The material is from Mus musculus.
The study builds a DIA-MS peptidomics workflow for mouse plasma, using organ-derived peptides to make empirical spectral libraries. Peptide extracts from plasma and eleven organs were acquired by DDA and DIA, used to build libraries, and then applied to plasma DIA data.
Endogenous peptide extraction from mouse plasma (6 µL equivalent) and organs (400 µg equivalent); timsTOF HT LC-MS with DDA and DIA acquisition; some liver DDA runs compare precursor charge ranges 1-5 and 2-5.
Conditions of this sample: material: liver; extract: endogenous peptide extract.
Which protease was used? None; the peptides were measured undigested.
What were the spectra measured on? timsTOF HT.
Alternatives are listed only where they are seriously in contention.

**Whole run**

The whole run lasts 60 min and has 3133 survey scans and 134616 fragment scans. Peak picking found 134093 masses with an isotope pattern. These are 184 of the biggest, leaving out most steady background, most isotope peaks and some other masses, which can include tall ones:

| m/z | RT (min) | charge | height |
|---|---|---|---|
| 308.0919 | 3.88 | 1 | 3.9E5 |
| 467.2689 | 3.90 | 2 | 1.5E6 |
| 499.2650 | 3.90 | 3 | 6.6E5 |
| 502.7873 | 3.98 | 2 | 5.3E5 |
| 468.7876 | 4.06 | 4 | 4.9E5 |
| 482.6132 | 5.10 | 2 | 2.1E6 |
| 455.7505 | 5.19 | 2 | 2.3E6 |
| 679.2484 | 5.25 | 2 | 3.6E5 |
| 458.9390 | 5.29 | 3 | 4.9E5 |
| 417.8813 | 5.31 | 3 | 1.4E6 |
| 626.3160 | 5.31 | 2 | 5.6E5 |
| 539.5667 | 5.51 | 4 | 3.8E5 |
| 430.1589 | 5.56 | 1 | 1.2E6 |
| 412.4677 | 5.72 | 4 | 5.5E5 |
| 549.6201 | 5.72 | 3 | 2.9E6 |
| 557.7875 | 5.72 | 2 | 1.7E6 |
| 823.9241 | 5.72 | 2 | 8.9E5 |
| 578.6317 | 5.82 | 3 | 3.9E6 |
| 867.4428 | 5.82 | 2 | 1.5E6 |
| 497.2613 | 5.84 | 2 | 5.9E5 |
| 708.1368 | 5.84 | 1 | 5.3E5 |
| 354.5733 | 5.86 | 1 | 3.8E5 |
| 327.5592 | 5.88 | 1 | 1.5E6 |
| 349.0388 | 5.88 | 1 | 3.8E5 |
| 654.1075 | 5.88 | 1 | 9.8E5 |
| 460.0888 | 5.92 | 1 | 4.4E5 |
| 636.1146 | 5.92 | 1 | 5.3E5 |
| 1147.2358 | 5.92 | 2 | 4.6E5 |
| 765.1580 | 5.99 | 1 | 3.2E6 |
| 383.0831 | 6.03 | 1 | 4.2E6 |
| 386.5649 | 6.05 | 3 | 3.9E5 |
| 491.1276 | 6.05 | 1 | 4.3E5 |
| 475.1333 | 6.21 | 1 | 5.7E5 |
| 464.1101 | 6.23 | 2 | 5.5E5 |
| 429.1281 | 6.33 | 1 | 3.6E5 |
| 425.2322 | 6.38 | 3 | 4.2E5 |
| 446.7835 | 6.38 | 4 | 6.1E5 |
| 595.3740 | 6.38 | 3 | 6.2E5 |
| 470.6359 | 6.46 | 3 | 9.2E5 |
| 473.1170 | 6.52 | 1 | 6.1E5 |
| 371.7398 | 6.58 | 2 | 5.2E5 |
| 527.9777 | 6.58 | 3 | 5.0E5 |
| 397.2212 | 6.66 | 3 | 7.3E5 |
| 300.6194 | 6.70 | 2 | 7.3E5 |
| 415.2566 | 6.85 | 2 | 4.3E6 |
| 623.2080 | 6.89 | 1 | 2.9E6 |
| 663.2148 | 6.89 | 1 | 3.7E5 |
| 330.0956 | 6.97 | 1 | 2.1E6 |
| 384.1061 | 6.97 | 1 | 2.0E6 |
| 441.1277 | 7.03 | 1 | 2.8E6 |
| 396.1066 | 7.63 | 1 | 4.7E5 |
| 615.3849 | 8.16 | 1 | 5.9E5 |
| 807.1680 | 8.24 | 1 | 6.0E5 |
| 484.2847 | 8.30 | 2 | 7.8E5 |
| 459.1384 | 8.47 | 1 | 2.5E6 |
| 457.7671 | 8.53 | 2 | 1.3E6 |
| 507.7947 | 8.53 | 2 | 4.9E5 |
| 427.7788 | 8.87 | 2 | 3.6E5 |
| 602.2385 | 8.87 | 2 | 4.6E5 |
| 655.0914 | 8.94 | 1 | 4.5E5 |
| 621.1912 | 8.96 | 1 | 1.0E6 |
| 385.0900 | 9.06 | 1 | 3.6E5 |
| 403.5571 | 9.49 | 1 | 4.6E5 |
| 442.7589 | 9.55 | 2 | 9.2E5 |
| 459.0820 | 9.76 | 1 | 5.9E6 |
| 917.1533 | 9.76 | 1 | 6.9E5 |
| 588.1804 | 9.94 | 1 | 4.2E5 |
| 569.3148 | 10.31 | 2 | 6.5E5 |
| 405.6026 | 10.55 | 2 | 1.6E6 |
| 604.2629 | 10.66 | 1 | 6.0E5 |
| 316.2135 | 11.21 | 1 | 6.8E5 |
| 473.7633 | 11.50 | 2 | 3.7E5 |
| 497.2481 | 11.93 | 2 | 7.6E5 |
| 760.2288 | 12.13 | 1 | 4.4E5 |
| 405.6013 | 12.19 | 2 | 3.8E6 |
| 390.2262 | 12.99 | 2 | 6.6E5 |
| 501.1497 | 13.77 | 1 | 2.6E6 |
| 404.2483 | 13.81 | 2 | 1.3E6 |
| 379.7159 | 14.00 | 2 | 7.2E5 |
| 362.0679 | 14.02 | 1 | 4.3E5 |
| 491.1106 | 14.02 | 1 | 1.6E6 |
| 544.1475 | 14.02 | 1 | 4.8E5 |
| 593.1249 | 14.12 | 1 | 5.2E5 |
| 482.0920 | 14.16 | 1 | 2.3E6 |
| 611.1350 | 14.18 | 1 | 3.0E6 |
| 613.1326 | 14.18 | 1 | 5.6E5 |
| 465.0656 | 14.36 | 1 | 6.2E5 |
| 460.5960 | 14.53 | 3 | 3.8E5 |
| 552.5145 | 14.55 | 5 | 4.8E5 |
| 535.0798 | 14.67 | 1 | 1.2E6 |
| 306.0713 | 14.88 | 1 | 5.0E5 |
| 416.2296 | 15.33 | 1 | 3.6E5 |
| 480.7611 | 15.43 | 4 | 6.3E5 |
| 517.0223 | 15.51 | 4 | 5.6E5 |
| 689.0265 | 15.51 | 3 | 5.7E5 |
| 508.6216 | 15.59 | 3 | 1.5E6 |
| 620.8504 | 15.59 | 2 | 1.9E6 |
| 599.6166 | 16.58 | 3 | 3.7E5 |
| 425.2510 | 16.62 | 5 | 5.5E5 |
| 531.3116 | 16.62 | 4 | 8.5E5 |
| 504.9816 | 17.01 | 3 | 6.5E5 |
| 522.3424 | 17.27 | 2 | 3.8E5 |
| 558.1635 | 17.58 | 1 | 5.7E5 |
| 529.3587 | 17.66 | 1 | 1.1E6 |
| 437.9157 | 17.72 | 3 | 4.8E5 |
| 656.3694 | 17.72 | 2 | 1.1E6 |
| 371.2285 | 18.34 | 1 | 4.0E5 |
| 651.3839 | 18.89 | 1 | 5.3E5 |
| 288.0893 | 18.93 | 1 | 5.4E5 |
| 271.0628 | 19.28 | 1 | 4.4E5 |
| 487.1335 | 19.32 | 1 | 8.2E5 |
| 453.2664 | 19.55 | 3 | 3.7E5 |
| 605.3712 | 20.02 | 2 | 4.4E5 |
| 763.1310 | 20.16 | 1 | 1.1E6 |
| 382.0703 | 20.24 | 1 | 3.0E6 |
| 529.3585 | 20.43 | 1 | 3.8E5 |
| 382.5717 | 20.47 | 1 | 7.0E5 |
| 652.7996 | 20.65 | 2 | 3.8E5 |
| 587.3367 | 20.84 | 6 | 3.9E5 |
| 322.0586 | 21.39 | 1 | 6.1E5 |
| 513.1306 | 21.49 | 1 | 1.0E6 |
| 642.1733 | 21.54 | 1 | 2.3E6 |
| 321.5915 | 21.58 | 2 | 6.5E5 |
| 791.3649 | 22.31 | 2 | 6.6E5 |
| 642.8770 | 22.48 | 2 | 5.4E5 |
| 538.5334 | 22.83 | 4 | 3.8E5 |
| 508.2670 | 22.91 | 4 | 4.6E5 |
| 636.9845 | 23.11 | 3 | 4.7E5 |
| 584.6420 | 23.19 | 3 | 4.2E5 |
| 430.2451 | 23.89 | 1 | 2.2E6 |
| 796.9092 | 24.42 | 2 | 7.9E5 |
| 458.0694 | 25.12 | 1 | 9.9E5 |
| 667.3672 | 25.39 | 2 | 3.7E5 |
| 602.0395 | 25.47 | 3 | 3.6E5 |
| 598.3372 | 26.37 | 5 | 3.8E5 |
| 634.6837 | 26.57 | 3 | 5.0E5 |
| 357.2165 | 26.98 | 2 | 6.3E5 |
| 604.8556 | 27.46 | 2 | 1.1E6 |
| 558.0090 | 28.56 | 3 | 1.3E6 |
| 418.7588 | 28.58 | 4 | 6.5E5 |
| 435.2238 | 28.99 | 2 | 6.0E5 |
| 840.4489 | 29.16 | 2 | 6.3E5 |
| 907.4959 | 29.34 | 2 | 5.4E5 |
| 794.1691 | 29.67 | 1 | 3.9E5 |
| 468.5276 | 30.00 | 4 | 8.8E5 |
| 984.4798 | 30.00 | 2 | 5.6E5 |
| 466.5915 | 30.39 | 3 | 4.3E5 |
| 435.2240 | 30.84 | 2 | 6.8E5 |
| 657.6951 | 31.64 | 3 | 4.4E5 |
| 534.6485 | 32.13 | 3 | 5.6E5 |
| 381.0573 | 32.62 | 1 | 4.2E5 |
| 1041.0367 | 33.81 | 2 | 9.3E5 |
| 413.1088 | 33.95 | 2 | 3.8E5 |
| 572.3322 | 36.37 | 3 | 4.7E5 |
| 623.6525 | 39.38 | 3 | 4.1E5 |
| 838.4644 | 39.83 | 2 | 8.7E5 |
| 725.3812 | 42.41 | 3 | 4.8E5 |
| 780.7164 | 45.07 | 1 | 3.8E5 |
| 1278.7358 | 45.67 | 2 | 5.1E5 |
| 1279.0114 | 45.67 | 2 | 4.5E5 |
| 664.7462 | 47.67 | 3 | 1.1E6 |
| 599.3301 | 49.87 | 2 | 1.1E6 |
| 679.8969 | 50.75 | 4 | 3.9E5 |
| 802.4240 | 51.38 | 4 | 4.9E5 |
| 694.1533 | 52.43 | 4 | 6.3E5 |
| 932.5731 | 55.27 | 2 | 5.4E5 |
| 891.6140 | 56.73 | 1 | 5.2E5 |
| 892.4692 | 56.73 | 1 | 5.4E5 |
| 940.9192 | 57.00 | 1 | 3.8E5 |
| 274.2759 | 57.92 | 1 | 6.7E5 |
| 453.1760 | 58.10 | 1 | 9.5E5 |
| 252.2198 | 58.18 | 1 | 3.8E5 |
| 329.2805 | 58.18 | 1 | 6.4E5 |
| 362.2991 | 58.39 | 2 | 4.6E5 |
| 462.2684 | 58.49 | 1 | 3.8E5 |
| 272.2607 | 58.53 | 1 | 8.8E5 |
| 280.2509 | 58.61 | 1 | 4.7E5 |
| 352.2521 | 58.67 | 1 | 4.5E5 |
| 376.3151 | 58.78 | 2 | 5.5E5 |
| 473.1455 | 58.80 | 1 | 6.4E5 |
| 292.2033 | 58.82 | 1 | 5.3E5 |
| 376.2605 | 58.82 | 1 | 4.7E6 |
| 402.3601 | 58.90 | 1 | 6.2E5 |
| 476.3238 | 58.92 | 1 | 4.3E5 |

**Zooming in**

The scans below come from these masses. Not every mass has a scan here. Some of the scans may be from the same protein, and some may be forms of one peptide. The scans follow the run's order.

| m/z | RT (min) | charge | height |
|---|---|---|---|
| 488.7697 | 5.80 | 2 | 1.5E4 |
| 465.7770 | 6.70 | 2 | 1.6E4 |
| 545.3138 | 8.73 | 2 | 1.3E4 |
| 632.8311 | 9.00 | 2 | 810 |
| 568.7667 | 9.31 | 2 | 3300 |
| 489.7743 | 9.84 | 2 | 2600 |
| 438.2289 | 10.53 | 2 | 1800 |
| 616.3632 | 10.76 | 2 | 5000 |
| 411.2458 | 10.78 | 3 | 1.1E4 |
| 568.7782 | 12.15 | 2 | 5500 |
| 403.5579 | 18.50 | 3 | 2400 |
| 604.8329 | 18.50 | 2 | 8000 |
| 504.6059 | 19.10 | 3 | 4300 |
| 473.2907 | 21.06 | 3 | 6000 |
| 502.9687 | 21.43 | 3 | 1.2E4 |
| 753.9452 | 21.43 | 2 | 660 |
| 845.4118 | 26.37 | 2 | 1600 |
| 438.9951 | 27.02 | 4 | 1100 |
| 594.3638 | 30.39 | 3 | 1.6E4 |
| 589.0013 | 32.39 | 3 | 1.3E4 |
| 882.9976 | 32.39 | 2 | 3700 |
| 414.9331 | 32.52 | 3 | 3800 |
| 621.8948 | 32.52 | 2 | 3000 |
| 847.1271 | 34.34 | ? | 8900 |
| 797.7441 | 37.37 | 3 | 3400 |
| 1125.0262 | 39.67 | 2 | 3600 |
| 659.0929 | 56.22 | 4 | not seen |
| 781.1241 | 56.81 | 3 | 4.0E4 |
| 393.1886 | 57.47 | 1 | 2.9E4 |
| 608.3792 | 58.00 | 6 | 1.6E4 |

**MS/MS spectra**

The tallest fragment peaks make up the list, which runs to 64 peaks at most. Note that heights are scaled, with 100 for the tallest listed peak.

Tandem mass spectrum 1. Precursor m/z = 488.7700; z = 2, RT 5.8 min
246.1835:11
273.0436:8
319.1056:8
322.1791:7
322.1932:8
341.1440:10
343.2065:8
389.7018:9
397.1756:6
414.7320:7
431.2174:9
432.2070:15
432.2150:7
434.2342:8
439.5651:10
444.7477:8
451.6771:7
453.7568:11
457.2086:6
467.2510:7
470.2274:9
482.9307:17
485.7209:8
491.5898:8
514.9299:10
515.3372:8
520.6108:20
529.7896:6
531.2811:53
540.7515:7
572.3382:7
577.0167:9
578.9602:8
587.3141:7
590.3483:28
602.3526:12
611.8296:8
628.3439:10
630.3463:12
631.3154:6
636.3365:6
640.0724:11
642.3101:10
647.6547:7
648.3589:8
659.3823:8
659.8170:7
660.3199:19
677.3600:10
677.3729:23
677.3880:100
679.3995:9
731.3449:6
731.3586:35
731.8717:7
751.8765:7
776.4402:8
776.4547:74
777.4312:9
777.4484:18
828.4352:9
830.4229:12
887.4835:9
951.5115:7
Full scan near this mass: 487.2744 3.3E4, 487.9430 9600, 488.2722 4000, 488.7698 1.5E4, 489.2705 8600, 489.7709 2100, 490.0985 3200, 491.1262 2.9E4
Sequence: AEVSTKDVK - 99%
Source protein: Carbamoyl-phosphate synthase [ammonia], mitochondrial (Cps1, Q8C196)
Labelled peaks: {"y2": 246.1835, "y5": 590.3483, "y6": 677.3880, "y7": 776.4547, "b7": 731.3586, "b8": 830.4229, "y5-18": 572.3382, "y6-18": 659.3823, "y8-18": 887.4835, "b5-18": 470.2274, "int STKD": 432.2070}

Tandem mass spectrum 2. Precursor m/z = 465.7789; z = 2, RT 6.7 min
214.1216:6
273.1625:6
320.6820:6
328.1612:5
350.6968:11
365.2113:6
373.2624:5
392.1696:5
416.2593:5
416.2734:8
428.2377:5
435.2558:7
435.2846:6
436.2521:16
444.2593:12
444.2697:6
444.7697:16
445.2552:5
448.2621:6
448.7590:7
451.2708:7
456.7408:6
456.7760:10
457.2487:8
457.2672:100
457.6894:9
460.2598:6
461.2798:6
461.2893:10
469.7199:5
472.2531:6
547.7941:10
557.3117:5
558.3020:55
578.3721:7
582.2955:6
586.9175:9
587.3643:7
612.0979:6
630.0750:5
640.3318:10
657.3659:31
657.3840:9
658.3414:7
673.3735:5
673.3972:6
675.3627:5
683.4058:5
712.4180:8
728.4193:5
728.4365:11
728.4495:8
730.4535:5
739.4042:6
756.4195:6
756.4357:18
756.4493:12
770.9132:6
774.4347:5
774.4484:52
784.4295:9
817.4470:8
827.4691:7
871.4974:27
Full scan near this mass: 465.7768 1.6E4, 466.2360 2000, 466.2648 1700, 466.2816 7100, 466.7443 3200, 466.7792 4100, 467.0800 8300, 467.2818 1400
Sequence: RTSVNVVR - 99%
Source protein: Carbamoyl-phosphate synthase [ammonia], mitochondrial (Cps1, Q8C196)
Labelled peaks: {"y3": 373.2624, "y6": 673.3972, "y7": 774.4484, "b4": 444.2593, "b5": 558.3020, "b6": 657.3659, "b7": 756.4357, "b3-17": 328.1612, "b4-17^2+": 214.1216, "b6-17": 640.3318, "b7-17": 739.4042, "a4": 416.2593, "parent-18^2+": 456.7760, "parent-17^2+": 457.2672}

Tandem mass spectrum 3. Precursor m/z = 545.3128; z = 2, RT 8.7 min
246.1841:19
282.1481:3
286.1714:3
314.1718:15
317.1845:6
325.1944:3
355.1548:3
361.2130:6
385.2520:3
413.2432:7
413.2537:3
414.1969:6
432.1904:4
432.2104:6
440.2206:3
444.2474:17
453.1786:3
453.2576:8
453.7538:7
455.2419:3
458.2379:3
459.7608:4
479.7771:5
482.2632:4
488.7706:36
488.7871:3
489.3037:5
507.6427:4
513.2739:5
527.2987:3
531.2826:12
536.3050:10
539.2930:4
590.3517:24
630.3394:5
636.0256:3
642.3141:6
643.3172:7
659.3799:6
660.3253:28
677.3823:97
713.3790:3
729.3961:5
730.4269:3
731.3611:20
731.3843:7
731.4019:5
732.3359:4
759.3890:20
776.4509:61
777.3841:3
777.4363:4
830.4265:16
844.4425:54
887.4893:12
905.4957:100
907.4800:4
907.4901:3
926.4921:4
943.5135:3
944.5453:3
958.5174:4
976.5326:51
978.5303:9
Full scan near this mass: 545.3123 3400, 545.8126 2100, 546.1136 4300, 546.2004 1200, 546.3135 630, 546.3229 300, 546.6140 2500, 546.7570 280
Against scan 1, the neutral mass is about 113.09 Da heavier. The peaks in common include that scan's y2, y5, y6 and y7. Moved by the same mass: scan 1's b7 to 844.4425 (b8 here), b8 to 943.5135 (b9 here).
Sequence: IAEVSTKDVK - 99%
Source protein: Carbamoyl-phosphate synthase [ammonia], mitochondrial (Cps1, Q8C196)
Labelled peaks: {"y2": 246.1841, "y3": 361.2130, "y4": 489.3037, "y5": 590.3517, "y6": 677.3823, "y7": 776.4509, "y8": 905.4957, "y9": 976.5326, "y9^2+": 488.7706, "b3": 314.1718, "b4": 413.2432, "b8": 844.4425, "b9": 943.5135, "y6-18": 659.3799, "y8-18": 887.4893, "y8-18^2+": 444.2474, "y9-18": 958.5174, "b5-18": 482.2632, "b9-17": 926.4921, "parent-18^2+": 536.3050, "int STK": 317.1845, "int STKD": 432.2104}

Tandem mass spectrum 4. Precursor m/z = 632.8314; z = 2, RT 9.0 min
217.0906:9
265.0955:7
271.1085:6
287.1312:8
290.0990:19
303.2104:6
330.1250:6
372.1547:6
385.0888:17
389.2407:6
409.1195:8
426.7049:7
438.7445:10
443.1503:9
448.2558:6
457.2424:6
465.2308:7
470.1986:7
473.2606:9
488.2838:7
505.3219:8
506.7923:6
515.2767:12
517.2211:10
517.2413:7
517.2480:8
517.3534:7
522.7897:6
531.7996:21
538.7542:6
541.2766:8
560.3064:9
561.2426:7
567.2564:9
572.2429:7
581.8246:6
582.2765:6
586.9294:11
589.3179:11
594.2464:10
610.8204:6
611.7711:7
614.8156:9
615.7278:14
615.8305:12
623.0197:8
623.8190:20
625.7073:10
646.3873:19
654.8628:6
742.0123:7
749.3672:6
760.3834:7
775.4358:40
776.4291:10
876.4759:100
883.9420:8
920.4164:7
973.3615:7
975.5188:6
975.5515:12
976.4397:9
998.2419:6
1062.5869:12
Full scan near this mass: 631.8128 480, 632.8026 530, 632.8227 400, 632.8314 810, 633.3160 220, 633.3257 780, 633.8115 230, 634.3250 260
Sequence: SDSVTEETLRK - 90%
Source protein: Carbamoyl-phosphate synthase [ammonia], mitochondrial (Cps1, Q8C196)
Labelled peaks: {"y2": 303.2104, "y4": 517.3534, "y5": 646.3873, "y6": 775.4358, "y7": 876.4759, "y7^2+": 438.7445, "y8": 975.5515, "y8^2+": 488.2838, "y9": 1062.5869, "y9^2+": 531.7996, "y10^2+": 589.3179, "b3": 290.0990, "y9-18^2+": 522.7897, "parent-18^2+": 623.8190}

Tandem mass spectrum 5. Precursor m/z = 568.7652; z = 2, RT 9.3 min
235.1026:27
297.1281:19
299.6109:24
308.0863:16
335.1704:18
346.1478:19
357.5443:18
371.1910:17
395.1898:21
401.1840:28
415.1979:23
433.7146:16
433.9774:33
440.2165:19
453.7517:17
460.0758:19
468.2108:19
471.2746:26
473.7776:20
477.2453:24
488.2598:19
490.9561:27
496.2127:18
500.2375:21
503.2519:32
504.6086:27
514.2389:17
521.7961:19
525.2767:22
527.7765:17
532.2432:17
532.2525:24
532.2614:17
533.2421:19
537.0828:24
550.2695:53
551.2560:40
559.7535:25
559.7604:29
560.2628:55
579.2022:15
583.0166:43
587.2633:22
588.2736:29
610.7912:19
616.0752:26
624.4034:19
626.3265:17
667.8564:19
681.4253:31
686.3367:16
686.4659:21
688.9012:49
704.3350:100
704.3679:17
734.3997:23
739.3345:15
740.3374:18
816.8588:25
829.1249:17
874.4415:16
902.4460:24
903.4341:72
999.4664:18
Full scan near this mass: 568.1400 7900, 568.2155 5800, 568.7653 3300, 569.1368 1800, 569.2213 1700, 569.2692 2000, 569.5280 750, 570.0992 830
Sequence: HPEVSPGPTDT - 90%
Source protein: Carbamoyl-phosphate synthase [ammonia], mitochondrial (Cps1, Q8C196)
Labelled peaks: {"y6": 587.2633, "y10": 999.4664, "b5": 550.2695, "b7": 704.3350, "b9": 902.4460, "b3-18": 346.1478, "b5-18": 532.2525, "b7-18": 686.3367, "b10-18^2+": 500.2375, "a9": 874.4415, "parent-18^2+": 559.7604, "int PGPTD": 468.2108}

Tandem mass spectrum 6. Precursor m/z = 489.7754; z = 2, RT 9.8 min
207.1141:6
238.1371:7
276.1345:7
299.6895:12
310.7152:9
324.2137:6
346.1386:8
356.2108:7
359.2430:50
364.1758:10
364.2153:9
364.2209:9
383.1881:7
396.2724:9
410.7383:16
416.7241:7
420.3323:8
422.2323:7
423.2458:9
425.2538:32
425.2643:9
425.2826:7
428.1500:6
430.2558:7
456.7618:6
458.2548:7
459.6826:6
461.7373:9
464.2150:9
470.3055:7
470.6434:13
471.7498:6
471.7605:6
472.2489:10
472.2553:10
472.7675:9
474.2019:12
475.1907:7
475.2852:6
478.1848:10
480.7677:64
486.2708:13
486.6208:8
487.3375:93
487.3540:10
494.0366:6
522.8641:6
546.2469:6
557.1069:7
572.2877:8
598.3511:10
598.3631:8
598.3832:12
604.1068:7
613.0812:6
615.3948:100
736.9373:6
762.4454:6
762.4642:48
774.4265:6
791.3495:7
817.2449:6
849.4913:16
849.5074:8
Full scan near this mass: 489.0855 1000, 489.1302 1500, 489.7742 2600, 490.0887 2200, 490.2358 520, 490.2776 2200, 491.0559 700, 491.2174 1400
Sequence: ESFQKALR - 99%
Source protein: Carbamoyl-phosphate synthase [ammonia], mitochondrial (Cps1, Q8C196)
Labelled peaks: {"y3": 359.2430, "y4": 487.3375, "y5": 615.3948, "y6": 762.4642, "y7": 849.4913, "y7^2+": 425.2538, "y4-17": 470.3055, "y5-17": 598.3631, "y5-17^2+": 299.6895, "b3-18": 346.1386, "b4-18": 474.2019, "b4-17": 475.1907, "parent-18^2+": 480.7677, "int FQ": 276.1345}

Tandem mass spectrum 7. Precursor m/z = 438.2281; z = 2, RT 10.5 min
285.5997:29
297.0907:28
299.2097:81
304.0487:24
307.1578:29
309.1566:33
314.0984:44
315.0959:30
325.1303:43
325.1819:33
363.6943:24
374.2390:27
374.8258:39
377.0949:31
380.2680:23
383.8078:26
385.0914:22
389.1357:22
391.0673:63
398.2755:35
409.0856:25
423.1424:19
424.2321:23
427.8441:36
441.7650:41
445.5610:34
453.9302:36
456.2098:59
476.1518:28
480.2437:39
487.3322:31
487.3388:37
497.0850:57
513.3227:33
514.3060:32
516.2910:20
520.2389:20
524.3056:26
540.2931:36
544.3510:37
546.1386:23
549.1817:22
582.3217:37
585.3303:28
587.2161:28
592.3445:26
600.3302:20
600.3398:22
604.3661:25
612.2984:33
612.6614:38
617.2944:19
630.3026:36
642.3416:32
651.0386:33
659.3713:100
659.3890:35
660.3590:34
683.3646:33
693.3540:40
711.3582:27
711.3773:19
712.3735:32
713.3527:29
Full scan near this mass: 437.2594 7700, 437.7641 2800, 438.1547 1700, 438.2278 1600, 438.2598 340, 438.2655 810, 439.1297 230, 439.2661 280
Sequence: ESDGIKVAG - 99%
Source protein: Carbamoyl-phosphate synthase [ammonia], mitochondrial (Cps1, Q8C196)
Labelled peaks: {"y4": 374.2390, "y5": 487.3322, "y6": 544.3510, "y7": 659.3713, "b4": 389.1357, "b6": 630.3026, "y7-17": 642.3416, "b3-18": 314.0984, "b6-18": 612.2984, "b7-18": 711.3582}

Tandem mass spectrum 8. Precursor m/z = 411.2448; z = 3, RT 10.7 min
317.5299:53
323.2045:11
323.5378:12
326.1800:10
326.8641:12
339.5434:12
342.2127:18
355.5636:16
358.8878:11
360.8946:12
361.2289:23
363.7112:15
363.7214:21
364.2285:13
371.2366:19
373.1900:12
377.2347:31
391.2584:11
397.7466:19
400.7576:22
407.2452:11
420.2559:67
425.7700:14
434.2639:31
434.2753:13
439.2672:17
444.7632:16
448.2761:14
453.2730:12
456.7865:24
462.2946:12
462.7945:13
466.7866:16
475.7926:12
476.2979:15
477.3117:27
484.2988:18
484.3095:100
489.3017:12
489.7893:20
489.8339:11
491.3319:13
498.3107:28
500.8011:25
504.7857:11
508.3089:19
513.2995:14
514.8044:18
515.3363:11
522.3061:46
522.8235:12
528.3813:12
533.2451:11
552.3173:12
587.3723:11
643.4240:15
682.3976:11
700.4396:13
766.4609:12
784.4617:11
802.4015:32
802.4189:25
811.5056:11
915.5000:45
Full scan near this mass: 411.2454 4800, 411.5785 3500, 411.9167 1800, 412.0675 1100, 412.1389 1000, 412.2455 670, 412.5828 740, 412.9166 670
Sequence: KIIRDKGTMLG - 90%
Source protein: Carbamoyl-phosphate synthase [ammonia], mitochondrial (Cps1, Q8C196)
Labelled peaks: {"y10^2+": 552.3173, "b7": 811.5056, "b8^2+": 456.7865, "b9^2+": 522.3061, "b7-17^2+": 397.7466, "b8-17^2+": 448.2761, "b9-18^2+": 513.2995}

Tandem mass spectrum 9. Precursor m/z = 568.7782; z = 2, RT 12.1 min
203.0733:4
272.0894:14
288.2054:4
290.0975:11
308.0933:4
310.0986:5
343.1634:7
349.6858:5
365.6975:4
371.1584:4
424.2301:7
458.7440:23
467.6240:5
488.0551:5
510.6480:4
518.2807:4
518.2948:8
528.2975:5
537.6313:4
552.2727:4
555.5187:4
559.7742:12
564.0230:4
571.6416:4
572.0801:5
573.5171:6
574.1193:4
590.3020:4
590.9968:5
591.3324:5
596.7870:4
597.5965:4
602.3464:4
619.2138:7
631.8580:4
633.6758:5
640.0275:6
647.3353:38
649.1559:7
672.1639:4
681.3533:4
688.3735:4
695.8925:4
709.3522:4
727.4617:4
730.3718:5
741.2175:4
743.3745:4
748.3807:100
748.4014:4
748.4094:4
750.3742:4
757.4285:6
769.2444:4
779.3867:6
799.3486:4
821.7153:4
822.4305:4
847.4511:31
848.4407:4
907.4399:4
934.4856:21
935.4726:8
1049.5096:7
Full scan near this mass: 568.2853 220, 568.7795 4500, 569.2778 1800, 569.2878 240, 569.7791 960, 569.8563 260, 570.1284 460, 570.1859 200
Against scan 4, the neutral mass is about 128.11 Da lighter. Recurring here: scan 4's b3. Moved by the same mass, divided by the ion's charge: that scan's y6 to 647.3353 (y5 here), y7 to 748.3807 (y6 here), y8 to 847.4511 (y7 here), y8^2+ to 424.2301 (y7^2+ here), y9 to 934.4856 (y8 here).
Sequence: SDSVTEETLR - 99%
Source protein: Carbamoyl-phosphate synthase [ammonia], mitochondrial (Cps1, Q8C196)
Labelled peaks: {"y2": 288.2054, "y4": 518.2948, "y5": 647.3353, "y6": 748.3807, "y7": 847.4511, "y7^2+": 424.2301, "y8": 934.4856, "y9": 1049.5096, "b3": 290.0975, "y6-18": 730.3718, "y8-18^2+": 458.7440, "b3-18": 272.0894, "b4-18": 371.1584, "parent-18^2+": 559.7742}

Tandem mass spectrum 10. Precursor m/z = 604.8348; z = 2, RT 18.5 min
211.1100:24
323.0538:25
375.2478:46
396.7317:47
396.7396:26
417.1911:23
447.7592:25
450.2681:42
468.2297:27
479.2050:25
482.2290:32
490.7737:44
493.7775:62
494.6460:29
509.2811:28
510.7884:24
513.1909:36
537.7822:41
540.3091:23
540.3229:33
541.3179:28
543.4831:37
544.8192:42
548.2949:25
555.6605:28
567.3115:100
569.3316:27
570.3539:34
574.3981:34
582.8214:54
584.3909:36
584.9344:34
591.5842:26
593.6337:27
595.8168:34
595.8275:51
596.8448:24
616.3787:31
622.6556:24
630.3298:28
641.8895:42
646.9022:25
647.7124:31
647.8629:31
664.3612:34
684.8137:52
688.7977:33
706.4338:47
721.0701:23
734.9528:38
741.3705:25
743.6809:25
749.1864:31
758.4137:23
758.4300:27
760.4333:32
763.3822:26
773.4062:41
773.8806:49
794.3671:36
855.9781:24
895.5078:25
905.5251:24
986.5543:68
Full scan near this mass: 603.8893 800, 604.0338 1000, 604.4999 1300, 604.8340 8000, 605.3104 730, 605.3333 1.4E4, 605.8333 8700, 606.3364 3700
Sequence: EVSTKDVKVFG - 99%
Source protein: Carbamoyl-phosphate synthase [ammonia], mitochondrial (Cps1, Q8C196)
Labelled peaks: {"y4": 450.2681, "y6": 664.3612, "y7^2+": 396.7317, "y9^2+": 490.7737, "y10^2+": 540.3091, "b4": 417.1911, "b9": 986.5543, "b9^2+": 493.7775, "b10^2+": 567.3115, "b2-18": 211.1100, "b7-18": 741.3705, "parent-18^2+": 595.8275}

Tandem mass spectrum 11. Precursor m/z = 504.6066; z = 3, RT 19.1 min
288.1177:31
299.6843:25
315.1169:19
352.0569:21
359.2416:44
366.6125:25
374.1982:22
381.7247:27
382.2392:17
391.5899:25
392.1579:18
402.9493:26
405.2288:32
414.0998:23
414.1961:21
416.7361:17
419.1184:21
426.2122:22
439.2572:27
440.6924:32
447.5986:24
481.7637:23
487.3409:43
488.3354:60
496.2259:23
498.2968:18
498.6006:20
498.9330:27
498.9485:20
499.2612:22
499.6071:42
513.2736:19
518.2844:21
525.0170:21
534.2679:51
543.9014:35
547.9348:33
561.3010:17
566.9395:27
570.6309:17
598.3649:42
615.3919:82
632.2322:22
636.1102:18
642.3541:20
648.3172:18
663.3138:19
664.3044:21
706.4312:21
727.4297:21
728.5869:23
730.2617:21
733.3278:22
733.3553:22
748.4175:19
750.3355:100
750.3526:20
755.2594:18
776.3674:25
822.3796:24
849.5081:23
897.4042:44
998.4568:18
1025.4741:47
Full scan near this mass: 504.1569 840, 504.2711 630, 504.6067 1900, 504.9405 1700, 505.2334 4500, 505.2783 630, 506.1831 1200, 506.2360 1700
Compared with scan 6, the neutral mass is about 533.26 Da heavier. The peaks in common include that scan's y3, y4, y5 and y7.
Sequence: RTFEESFQKALR - 99%
Source protein: Carbamoyl-phosphate synthase [ammonia], mitochondrial (Cps1, Q8C196)
Labelled peaks: {"y3": 359.2416, "y4": 487.3409, "y5": 615.3919, "y7": 849.5081, "b3": 405.2288, "b4": 534.2679, "b5": 663.3138, "b6": 750.3355, "b7": 897.4042, "b8": 1025.4741, "y5-17": 598.3649, "y5-17^2+": 299.6843, "y7-17^2+": 416.7361, "b6-17": 733.3278, "b7-17^2+": 440.6924, "parent-18^3+": 498.6006, "parent-17^3+": 498.9330}

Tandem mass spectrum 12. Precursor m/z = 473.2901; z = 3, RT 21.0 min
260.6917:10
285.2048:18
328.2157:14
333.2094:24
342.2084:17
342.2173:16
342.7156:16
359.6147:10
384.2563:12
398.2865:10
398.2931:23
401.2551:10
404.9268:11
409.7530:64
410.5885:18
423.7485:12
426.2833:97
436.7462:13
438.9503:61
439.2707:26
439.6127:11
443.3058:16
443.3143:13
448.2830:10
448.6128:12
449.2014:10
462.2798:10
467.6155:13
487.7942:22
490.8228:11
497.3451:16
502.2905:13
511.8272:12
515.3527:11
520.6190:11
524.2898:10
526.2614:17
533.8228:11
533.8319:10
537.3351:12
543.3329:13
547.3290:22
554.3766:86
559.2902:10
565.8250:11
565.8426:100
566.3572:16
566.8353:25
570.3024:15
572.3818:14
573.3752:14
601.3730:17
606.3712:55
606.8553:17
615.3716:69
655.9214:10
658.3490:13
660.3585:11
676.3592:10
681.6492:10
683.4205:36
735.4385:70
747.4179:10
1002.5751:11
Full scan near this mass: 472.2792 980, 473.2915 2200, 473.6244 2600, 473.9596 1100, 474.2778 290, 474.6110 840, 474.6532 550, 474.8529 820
Sequence: RGVLKEYGVKVLG - 99%
Source protein: Carbamoyl-phosphate synthase [ammonia], mitochondrial (Cps1, Q8C196)
Labelled peaks: {"y5": 515.3527, "y6": 572.3818, "y7": 735.4385, "b4": 426.2833, "b5": 554.3766, "b6": 683.4205, "b6^2+": 342.2173, "b7^2+": 423.7485, "b9": 1002.5751, "b10^2+": 565.8426, "b11^2+": 615.3716, "y9-18^2+": 487.7942, "b6-18^2+": 333.2094, "b11-18^2+": 606.3712, "b11-17^2+": 606.8553, "a3": 285.2048, "a4": 398.2865, "parent-17^3+": 467.6155, "int EYGV": 449.2014}

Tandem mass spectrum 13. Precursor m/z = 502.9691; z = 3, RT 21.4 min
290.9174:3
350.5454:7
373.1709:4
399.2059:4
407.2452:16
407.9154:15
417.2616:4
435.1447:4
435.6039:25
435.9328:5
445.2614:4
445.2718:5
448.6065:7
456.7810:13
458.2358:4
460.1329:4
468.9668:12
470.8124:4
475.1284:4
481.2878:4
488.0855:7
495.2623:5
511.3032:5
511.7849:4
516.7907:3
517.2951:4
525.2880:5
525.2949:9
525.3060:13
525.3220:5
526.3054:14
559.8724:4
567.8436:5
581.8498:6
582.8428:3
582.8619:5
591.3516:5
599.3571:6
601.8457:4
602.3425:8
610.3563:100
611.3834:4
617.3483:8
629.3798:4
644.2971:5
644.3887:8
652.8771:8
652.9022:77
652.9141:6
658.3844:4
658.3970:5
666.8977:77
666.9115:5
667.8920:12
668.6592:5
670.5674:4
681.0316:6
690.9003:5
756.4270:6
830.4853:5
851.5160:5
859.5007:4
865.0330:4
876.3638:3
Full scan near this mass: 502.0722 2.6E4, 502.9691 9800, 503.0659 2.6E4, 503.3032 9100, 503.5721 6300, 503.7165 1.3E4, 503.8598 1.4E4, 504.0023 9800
Sequence: RTSVNVVRHLGIVG - 90%
Source protein: Carbamoyl-phosphate synthase [ammonia], mitochondrial (Cps1, Q8C196)
Labelled peaks: {"b7": 756.4270, "b8^2+": 456.7810, "b9^2+": 525.3060, "b10^2+": 581.8498, "b11^2+": 610.3563, "b12^2+": 666.8977, "y8-17^2+": 417.2616, "b9-17^2+": 516.7907, "b11-17^2+": 601.8457, "b12-17^2+": 658.3844, "b9-17^2+ isotope": 517.2951}

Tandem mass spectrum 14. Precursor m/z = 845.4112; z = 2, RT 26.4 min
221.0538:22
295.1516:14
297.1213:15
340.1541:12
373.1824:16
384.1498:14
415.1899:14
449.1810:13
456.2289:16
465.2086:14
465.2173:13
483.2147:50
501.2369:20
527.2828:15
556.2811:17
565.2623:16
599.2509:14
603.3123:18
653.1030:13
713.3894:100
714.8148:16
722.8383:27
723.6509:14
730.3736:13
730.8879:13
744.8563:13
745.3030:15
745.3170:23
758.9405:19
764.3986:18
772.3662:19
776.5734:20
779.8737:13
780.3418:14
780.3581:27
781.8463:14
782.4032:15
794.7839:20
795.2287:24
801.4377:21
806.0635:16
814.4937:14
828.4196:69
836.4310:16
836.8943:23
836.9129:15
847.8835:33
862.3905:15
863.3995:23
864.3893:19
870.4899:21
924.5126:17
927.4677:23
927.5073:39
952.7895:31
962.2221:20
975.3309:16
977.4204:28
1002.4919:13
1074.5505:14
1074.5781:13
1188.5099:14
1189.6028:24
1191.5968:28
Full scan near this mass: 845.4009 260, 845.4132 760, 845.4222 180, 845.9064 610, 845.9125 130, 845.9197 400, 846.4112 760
Sequence: EGQSVDFVDPNKQNL - 99%
Source protein: Carbamoyl-phosphate synthase [ammonia], mitochondrial (Cps1, Q8C196)
Labelled peaks: {"y6": 713.3894, "y7": 828.4196, "y8": 927.5073, "y9": 1074.5505, "y10": 1189.6028, "b5": 501.2369, "b8": 862.3905, "b9": 977.4204, "b11": 1188.5099, "b13^2+": 722.8383, "b14^2+": 779.8737, "y14-17^2+": 772.3662, "b3-18": 297.1213, "b4-18": 384.1498, "b5-18": 483.2147, "b7-18": 745.3170, "parent-17^2+": 836.8943}

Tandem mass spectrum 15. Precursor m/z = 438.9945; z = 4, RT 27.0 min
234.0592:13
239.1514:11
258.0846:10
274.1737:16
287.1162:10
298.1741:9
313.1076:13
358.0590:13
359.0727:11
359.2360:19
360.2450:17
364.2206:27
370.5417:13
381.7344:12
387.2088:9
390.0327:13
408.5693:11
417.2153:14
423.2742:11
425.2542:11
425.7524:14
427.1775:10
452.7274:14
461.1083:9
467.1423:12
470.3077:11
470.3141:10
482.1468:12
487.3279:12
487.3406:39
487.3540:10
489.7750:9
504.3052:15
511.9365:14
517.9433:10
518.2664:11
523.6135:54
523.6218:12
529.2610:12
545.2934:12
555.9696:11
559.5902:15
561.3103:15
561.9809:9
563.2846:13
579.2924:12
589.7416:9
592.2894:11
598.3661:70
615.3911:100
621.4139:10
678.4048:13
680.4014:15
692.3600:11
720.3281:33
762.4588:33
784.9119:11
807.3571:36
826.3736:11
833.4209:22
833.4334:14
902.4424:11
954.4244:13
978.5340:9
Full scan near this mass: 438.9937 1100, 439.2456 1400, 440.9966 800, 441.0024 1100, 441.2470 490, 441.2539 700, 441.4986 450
Against scan 11, this peptide measures about 241.15 Da heavier. Shared peaks include that scan's y3, y4 and y5.
Sequence: AIGRTFEESFQKALR - 99%
Source protein: Carbamoyl-phosphate synthase [ammonia], mitochondrial (Cps1, Q8C196)
Labelled peaks: {"y3": 359.2360, "y4": 487.3406, "y5": 615.3911, "y6": 762.4588, "y6^2+": 381.7344, "y7^2+": 425.2542, "y8": 978.5340, "y8^2+": 489.7750, "y13^2+": 784.9119, "y13^3+": 523.6135, "y14^3+": 561.3103, "b8^2+": 452.7274, "y4-17": 470.3077, "y5-17": 598.3661, "y9-18^2+": 545.2934}

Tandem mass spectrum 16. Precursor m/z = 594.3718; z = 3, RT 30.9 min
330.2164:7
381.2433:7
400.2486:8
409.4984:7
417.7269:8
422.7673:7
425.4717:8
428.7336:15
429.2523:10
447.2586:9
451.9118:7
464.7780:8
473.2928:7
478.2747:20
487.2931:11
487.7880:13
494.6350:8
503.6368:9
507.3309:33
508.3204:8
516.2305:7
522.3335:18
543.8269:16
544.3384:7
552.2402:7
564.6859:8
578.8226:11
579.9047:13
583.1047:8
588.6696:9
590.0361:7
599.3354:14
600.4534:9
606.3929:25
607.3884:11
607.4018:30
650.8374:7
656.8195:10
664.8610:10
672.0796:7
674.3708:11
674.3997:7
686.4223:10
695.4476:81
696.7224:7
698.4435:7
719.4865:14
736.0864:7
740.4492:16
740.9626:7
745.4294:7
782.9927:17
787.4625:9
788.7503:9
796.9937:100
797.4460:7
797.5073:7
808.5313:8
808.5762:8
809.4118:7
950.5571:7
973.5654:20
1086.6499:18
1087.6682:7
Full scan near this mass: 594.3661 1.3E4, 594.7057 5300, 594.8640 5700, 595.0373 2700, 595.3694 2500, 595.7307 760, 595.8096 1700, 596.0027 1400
Sequence: KGKGTTITSVLPKPALVA - 90%
Source protein: Carbamoyl-phosphate synthase [ammonia], mitochondrial (Cps1, Q8C196)
Labelled peaks: {"y7": 695.4476, "y8": 808.5313, "b7": 686.4223, "b8": 787.4625, "b10": 973.5654, "b10^2+": 487.2931, "b11": 1086.6499, "b11^2+": 543.8269, "b15^2+": 740.4492, "b16^2+": 796.9937, "b10-18^2+": 478.2747, "int PKPAL": 507.3309}

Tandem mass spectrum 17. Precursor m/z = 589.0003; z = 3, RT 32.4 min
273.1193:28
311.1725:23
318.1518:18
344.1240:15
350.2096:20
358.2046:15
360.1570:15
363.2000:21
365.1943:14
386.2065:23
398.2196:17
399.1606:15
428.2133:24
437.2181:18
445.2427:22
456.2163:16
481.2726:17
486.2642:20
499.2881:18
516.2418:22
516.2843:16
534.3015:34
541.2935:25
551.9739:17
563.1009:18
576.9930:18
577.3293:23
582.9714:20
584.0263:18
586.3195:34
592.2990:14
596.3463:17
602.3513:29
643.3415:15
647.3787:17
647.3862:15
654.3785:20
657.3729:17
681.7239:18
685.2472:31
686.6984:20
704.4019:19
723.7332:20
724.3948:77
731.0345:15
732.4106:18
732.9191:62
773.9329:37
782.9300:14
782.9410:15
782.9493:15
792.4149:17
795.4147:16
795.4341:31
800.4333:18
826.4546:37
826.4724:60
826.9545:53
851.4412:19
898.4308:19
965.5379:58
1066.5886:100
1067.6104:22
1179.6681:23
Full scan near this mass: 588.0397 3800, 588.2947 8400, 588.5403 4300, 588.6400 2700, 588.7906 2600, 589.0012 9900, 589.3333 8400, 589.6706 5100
Sequence: ISTGNIITGLAAGAKSYK - 99%
Source protein: Carbamoyl-phosphate synthase [ammonia], mitochondrial (Cps1, Q8C196)
Labelled peaks: {"y5": 596.3463, "y7": 724.3948, "y8": 795.4341, "y8^2+": 398.2196, "y10": 965.5379, "y11": 1066.5886, "y12": 1179.6681, "y15^2+": 732.4106, "y16^2+": 782.9410, "y17^2+": 826.4546, "b6": 586.3195, "y16-18^2+": 773.9329, "b5-17": 456.2163, "int TGN": 273.1193, "y17^2+ isotope": 826.9545}

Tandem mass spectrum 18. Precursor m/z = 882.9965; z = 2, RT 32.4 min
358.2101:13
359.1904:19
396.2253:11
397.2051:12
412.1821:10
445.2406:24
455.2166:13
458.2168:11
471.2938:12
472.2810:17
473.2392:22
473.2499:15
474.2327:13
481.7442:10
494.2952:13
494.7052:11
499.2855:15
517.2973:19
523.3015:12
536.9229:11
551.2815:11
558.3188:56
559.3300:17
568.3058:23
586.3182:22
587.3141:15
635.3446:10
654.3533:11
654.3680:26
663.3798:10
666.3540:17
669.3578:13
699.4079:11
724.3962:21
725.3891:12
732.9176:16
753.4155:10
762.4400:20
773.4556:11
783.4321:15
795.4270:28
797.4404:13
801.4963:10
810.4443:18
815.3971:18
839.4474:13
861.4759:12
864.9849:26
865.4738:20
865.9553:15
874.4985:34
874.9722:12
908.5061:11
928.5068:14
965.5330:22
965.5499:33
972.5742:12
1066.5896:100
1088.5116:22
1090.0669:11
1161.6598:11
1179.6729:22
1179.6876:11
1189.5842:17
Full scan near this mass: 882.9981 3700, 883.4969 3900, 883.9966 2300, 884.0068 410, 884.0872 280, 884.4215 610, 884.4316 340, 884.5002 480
Same neutral mass as scan 17, in a different charge state and at about the same time. Shared peaks include scan 17's b6, y7, y8, y10, y11 and y12.
Sequence: ISTGNIITGLAAGAKSYK - 99%
Source protein: Carbamoyl-phosphate synthase [ammonia], mitochondrial (Cps1, Q8C196)
Labelled peaks: {"y3": 397.2051, "y7": 724.3962, "y8": 795.4270, "y9": 908.5061, "y10": 965.5330, "y11": 1066.5896, "y12": 1179.6729, "b4": 359.1904, "b5": 473.2392, "b6": 586.3182, "b7": 699.4079, "y6-18": 635.3446, "y12-18": 1161.6598, "b5-18": 455.2166, "b6-18": 568.3058, "b8-17": 783.4321, "b9-18": 839.4474, "a5": 445.2406, "a6": 558.3188, "parent-17^2+": 874.4985}

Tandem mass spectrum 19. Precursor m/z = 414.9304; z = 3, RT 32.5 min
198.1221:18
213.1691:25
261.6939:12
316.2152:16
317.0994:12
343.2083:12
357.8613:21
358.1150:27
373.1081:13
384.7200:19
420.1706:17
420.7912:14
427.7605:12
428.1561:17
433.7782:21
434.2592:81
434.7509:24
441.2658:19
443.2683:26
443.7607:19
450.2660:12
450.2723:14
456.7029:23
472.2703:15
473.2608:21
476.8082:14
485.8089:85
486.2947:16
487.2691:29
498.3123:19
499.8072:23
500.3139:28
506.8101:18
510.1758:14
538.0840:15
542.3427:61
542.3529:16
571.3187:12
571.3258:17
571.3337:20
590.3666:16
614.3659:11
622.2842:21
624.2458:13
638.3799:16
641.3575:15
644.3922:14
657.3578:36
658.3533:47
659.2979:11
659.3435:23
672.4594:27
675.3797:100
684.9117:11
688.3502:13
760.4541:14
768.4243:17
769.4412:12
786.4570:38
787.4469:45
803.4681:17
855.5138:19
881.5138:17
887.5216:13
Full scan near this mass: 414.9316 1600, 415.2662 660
Sequence: SRVEVSKVLIL - 95%
Source protein: Carbamoyl-phosphate synthase [ammonia], mitochondrial (Cps1, Q8C196)
Labelled peaks: {"y6": 672.4594, "b3": 343.2083, "b5": 571.3187, "b6": 658.3533, "b7": 786.4570, "b8^2+": 443.2683, "b9^2+": 499.8072, "b7-18": 768.4243, "b7-18^2+": 384.7200, "b8-18^2+": 434.2592, "b8-17^2+": 434.7509}

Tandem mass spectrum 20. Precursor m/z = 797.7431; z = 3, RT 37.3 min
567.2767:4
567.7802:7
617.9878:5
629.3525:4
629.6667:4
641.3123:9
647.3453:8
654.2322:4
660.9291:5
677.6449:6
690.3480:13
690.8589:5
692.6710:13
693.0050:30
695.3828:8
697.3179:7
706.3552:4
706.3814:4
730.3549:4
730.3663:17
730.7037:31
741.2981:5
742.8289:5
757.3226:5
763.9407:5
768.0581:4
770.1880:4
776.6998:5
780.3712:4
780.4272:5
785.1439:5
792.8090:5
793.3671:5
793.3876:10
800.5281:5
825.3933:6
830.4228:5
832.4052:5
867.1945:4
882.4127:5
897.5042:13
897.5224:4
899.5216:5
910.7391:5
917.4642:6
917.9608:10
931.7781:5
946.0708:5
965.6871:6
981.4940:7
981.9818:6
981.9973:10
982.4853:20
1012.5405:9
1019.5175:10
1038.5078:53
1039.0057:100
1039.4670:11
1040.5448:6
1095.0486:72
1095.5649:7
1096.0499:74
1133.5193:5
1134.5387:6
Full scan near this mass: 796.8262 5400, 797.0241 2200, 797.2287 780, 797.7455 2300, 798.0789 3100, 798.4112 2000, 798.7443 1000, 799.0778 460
Sequence: KIEFEGQSVDFVDPNKQNLIA - 90%
Source protein: Carbamoyl-phosphate synthase [ammonia], mitochondrial (Cps1, Q8C196)
Labelled peaks: {"y8": 897.5224, "y9": 1012.5405, "b5": 647.3453, "b7": 832.4052, "b10^2+": 567.2767, "b12^2+": 690.3480, "b16^2+": 917.4642, "b17^2+": 981.4940, "b18^2+": 1038.5078, "b19^2+": 1095.0486, "int PNKQNL": 695.3828, "b16^2+ isotope": 917.9608, "b17^2+ isotope": 981.9973, "b18^2+ isotope": 1039.0057}

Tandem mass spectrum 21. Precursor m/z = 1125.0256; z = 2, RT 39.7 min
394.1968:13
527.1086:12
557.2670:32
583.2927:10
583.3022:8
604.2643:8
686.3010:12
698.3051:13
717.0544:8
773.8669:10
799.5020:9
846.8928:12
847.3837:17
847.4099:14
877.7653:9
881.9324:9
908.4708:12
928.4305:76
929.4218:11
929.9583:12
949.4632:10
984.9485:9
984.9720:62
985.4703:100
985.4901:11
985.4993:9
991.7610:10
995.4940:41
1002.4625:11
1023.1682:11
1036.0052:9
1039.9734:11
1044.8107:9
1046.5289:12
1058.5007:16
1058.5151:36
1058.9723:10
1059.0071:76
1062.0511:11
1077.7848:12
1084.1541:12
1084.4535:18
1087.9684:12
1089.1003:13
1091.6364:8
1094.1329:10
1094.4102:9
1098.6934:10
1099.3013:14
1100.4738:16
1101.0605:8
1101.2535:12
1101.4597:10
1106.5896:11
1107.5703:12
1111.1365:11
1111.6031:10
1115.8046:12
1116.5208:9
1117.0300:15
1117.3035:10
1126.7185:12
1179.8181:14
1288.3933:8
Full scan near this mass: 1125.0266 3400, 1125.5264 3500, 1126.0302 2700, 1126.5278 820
Sequence: AVQFHPEVSPGPTDTEYLFD - 99%
Source protein: Carbamoyl-phosphate synthase [ammonia], mitochondrial (Cps1, Q8C196)
Labelled peaks: {"y3": 394.1968, "y4": 557.2670, "y5": 686.3010, "y9": 1100.4738, "y18^2+": 1039.9734, "b5": 583.3022, "b8": 908.4708, "b9": 995.4940, "b16^2+": 846.8928, "b17^2+": 928.4305, "b18^2+": 984.9720, "b19^2+": 1058.5007, "b15-17^2+": 773.8669, "parent-17^2+": 1116.5208, "b18^2+ isotope": 985.4703, "parent-17^2+ isotope": 1117.0300}

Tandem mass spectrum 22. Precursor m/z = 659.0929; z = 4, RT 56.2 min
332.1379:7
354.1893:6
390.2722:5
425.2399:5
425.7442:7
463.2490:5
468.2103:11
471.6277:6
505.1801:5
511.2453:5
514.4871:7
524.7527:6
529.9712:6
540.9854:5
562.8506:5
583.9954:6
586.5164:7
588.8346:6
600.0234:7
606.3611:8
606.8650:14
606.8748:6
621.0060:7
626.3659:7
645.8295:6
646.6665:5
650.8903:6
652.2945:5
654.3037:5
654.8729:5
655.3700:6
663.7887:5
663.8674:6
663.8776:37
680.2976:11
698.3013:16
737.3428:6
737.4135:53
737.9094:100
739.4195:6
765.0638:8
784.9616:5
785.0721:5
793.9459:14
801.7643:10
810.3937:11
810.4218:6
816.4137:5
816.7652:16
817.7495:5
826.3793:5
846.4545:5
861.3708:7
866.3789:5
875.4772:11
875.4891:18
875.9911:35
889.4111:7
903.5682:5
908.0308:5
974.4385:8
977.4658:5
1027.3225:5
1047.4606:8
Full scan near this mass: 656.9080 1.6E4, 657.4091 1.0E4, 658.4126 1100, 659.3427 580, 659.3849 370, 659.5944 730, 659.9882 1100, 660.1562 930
Sequence: VSPGPTDTEYLFDSFFSLIKKGKG - 90%
Source protein: Carbamoyl-phosphate synthase [ammonia], mitochondrial (Cps1, Q8C196)
Labelled peaks: {"y10^2+": 562.8506, "y11^2+": 606.3611, "y12^2+": 663.8776, "y13^2+": 737.4135, "y14^2+": 793.9459, "y15^2+": 875.4772, "y15^3+": 583.9954, "y20^3+": 765.0638, "y22^3+": 816.4137, "b7": 654.3037, "b10": 1047.4606, "y12-18^2+": 654.8729, "y12-17^2+": 655.3700, "b8-18": 737.3428, "b9-18": 866.3789, "int PGPTD": 468.2103}

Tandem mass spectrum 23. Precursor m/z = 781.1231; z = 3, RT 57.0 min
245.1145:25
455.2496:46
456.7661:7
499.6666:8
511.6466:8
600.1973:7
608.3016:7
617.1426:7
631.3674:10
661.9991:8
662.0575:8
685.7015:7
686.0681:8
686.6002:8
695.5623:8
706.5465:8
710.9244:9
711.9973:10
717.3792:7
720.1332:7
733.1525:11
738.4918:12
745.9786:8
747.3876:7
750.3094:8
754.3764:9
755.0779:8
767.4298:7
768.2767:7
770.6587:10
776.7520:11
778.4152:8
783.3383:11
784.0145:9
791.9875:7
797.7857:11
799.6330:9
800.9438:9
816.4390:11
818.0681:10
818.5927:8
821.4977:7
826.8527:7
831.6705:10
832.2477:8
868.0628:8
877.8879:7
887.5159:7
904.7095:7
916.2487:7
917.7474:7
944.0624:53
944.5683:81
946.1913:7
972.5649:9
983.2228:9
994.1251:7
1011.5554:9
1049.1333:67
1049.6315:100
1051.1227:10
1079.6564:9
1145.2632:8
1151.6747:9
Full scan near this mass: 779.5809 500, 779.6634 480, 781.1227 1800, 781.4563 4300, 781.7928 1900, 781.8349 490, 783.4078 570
Sequence: SKATGYPLAFIAAKIALGIPLPE - 60%
Source protein: Carbamoyl-phosphate synthase [ammonia], mitochondrial (Cps1, Q8C196), if the peptide is right
Labelled peaks: {"y2": 245.1145, "y4": 455.2496, "b6": 608.3016, "b18^2+": 887.5159, "b19^2+": 944.0624, "b21^2+": 1049.1333, "b19^2+ isotope": 944.5683, "b21^2+ isotope": 1049.6315}

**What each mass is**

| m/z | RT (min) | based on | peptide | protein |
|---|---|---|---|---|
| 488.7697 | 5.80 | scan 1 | AEVSTKDVK | Cps1 |
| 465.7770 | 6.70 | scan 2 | RTSVNVVR | Cps1 |
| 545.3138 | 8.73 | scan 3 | IAEVSTKDVK | Cps1 |
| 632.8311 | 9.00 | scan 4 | SDSVTEETLRK | Cps1 |
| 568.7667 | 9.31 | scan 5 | HPEVSPGPTDT | Cps1 |
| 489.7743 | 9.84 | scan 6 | ESFQKALR | Cps1 |
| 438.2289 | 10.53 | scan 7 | ESDGIKVAG | Cps1 |
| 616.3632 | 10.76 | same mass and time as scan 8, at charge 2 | KIIRDKGTMLG | Cps1 |
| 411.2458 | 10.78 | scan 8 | KIIRDKGTMLG | Cps1 |
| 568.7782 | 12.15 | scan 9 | SDSVTEETLR | Cps1 |
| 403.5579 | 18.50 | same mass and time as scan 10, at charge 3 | EVSTKDVKVFG | Cps1 |
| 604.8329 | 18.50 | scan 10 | EVSTKDVKVFG | Cps1 |
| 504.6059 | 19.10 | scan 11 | RTFEESFQKALR | Cps1 |
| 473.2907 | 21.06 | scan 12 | RGVLKEYGVKVLG | Cps1 |
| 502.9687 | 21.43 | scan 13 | RTSVNVVRHLGIVG | Cps1 |
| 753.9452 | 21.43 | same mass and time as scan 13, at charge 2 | RTSVNVVRHLGIVG | Cps1 |
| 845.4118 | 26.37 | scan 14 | EGQSVDFVDPNKQNL | Cps1 |
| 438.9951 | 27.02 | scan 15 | AIGRTFEESFQKALR | Cps1 |
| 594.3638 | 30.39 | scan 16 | KGKGTTITSVLPKPALVA | Cps1 |
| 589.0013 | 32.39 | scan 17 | ISTGNIITGLAAGAKSYK | Cps1 |
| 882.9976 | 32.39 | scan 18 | ISTGNIITGLAAGAKSYK | Cps1 |
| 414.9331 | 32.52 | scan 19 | SRVEVSKVLIL | Cps1 |
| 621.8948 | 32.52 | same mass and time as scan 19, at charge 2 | SRVEVSKVLIL | Cps1 |
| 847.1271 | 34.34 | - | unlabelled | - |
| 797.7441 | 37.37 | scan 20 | KIEFEGQSVDFVDPNKQNLIA | Cps1 |
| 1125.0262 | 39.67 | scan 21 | AVQFHPEVSPGPTDTEYLFD | Cps1 |
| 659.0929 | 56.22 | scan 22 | VSPGPTDTEYLFDSFFSLIKKGKG | Cps1 |
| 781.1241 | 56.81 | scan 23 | SKATGYPLAFIAAKIALGIPLPE (uncertain) | Cps1, if the peptide is right |
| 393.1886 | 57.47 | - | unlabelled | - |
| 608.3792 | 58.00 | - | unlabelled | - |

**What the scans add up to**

- Scans 1, 2, 3, 4, 5, 6, 7, 8, 9, 10, 11, 12, 13, 14, 15, 16, 17, 18, 19, 20, 21 and 22: 21 peptides of Carbamoyl-phosphate synthase [ammonia], mitochondrial (Cps1, Q8C196). These scans cover residues 122-130, 171-213, 293-310, 373-428, 523-535, 682-695, 800-814 and 896-906 of its 1500 residues. Scan 23 may belong here too.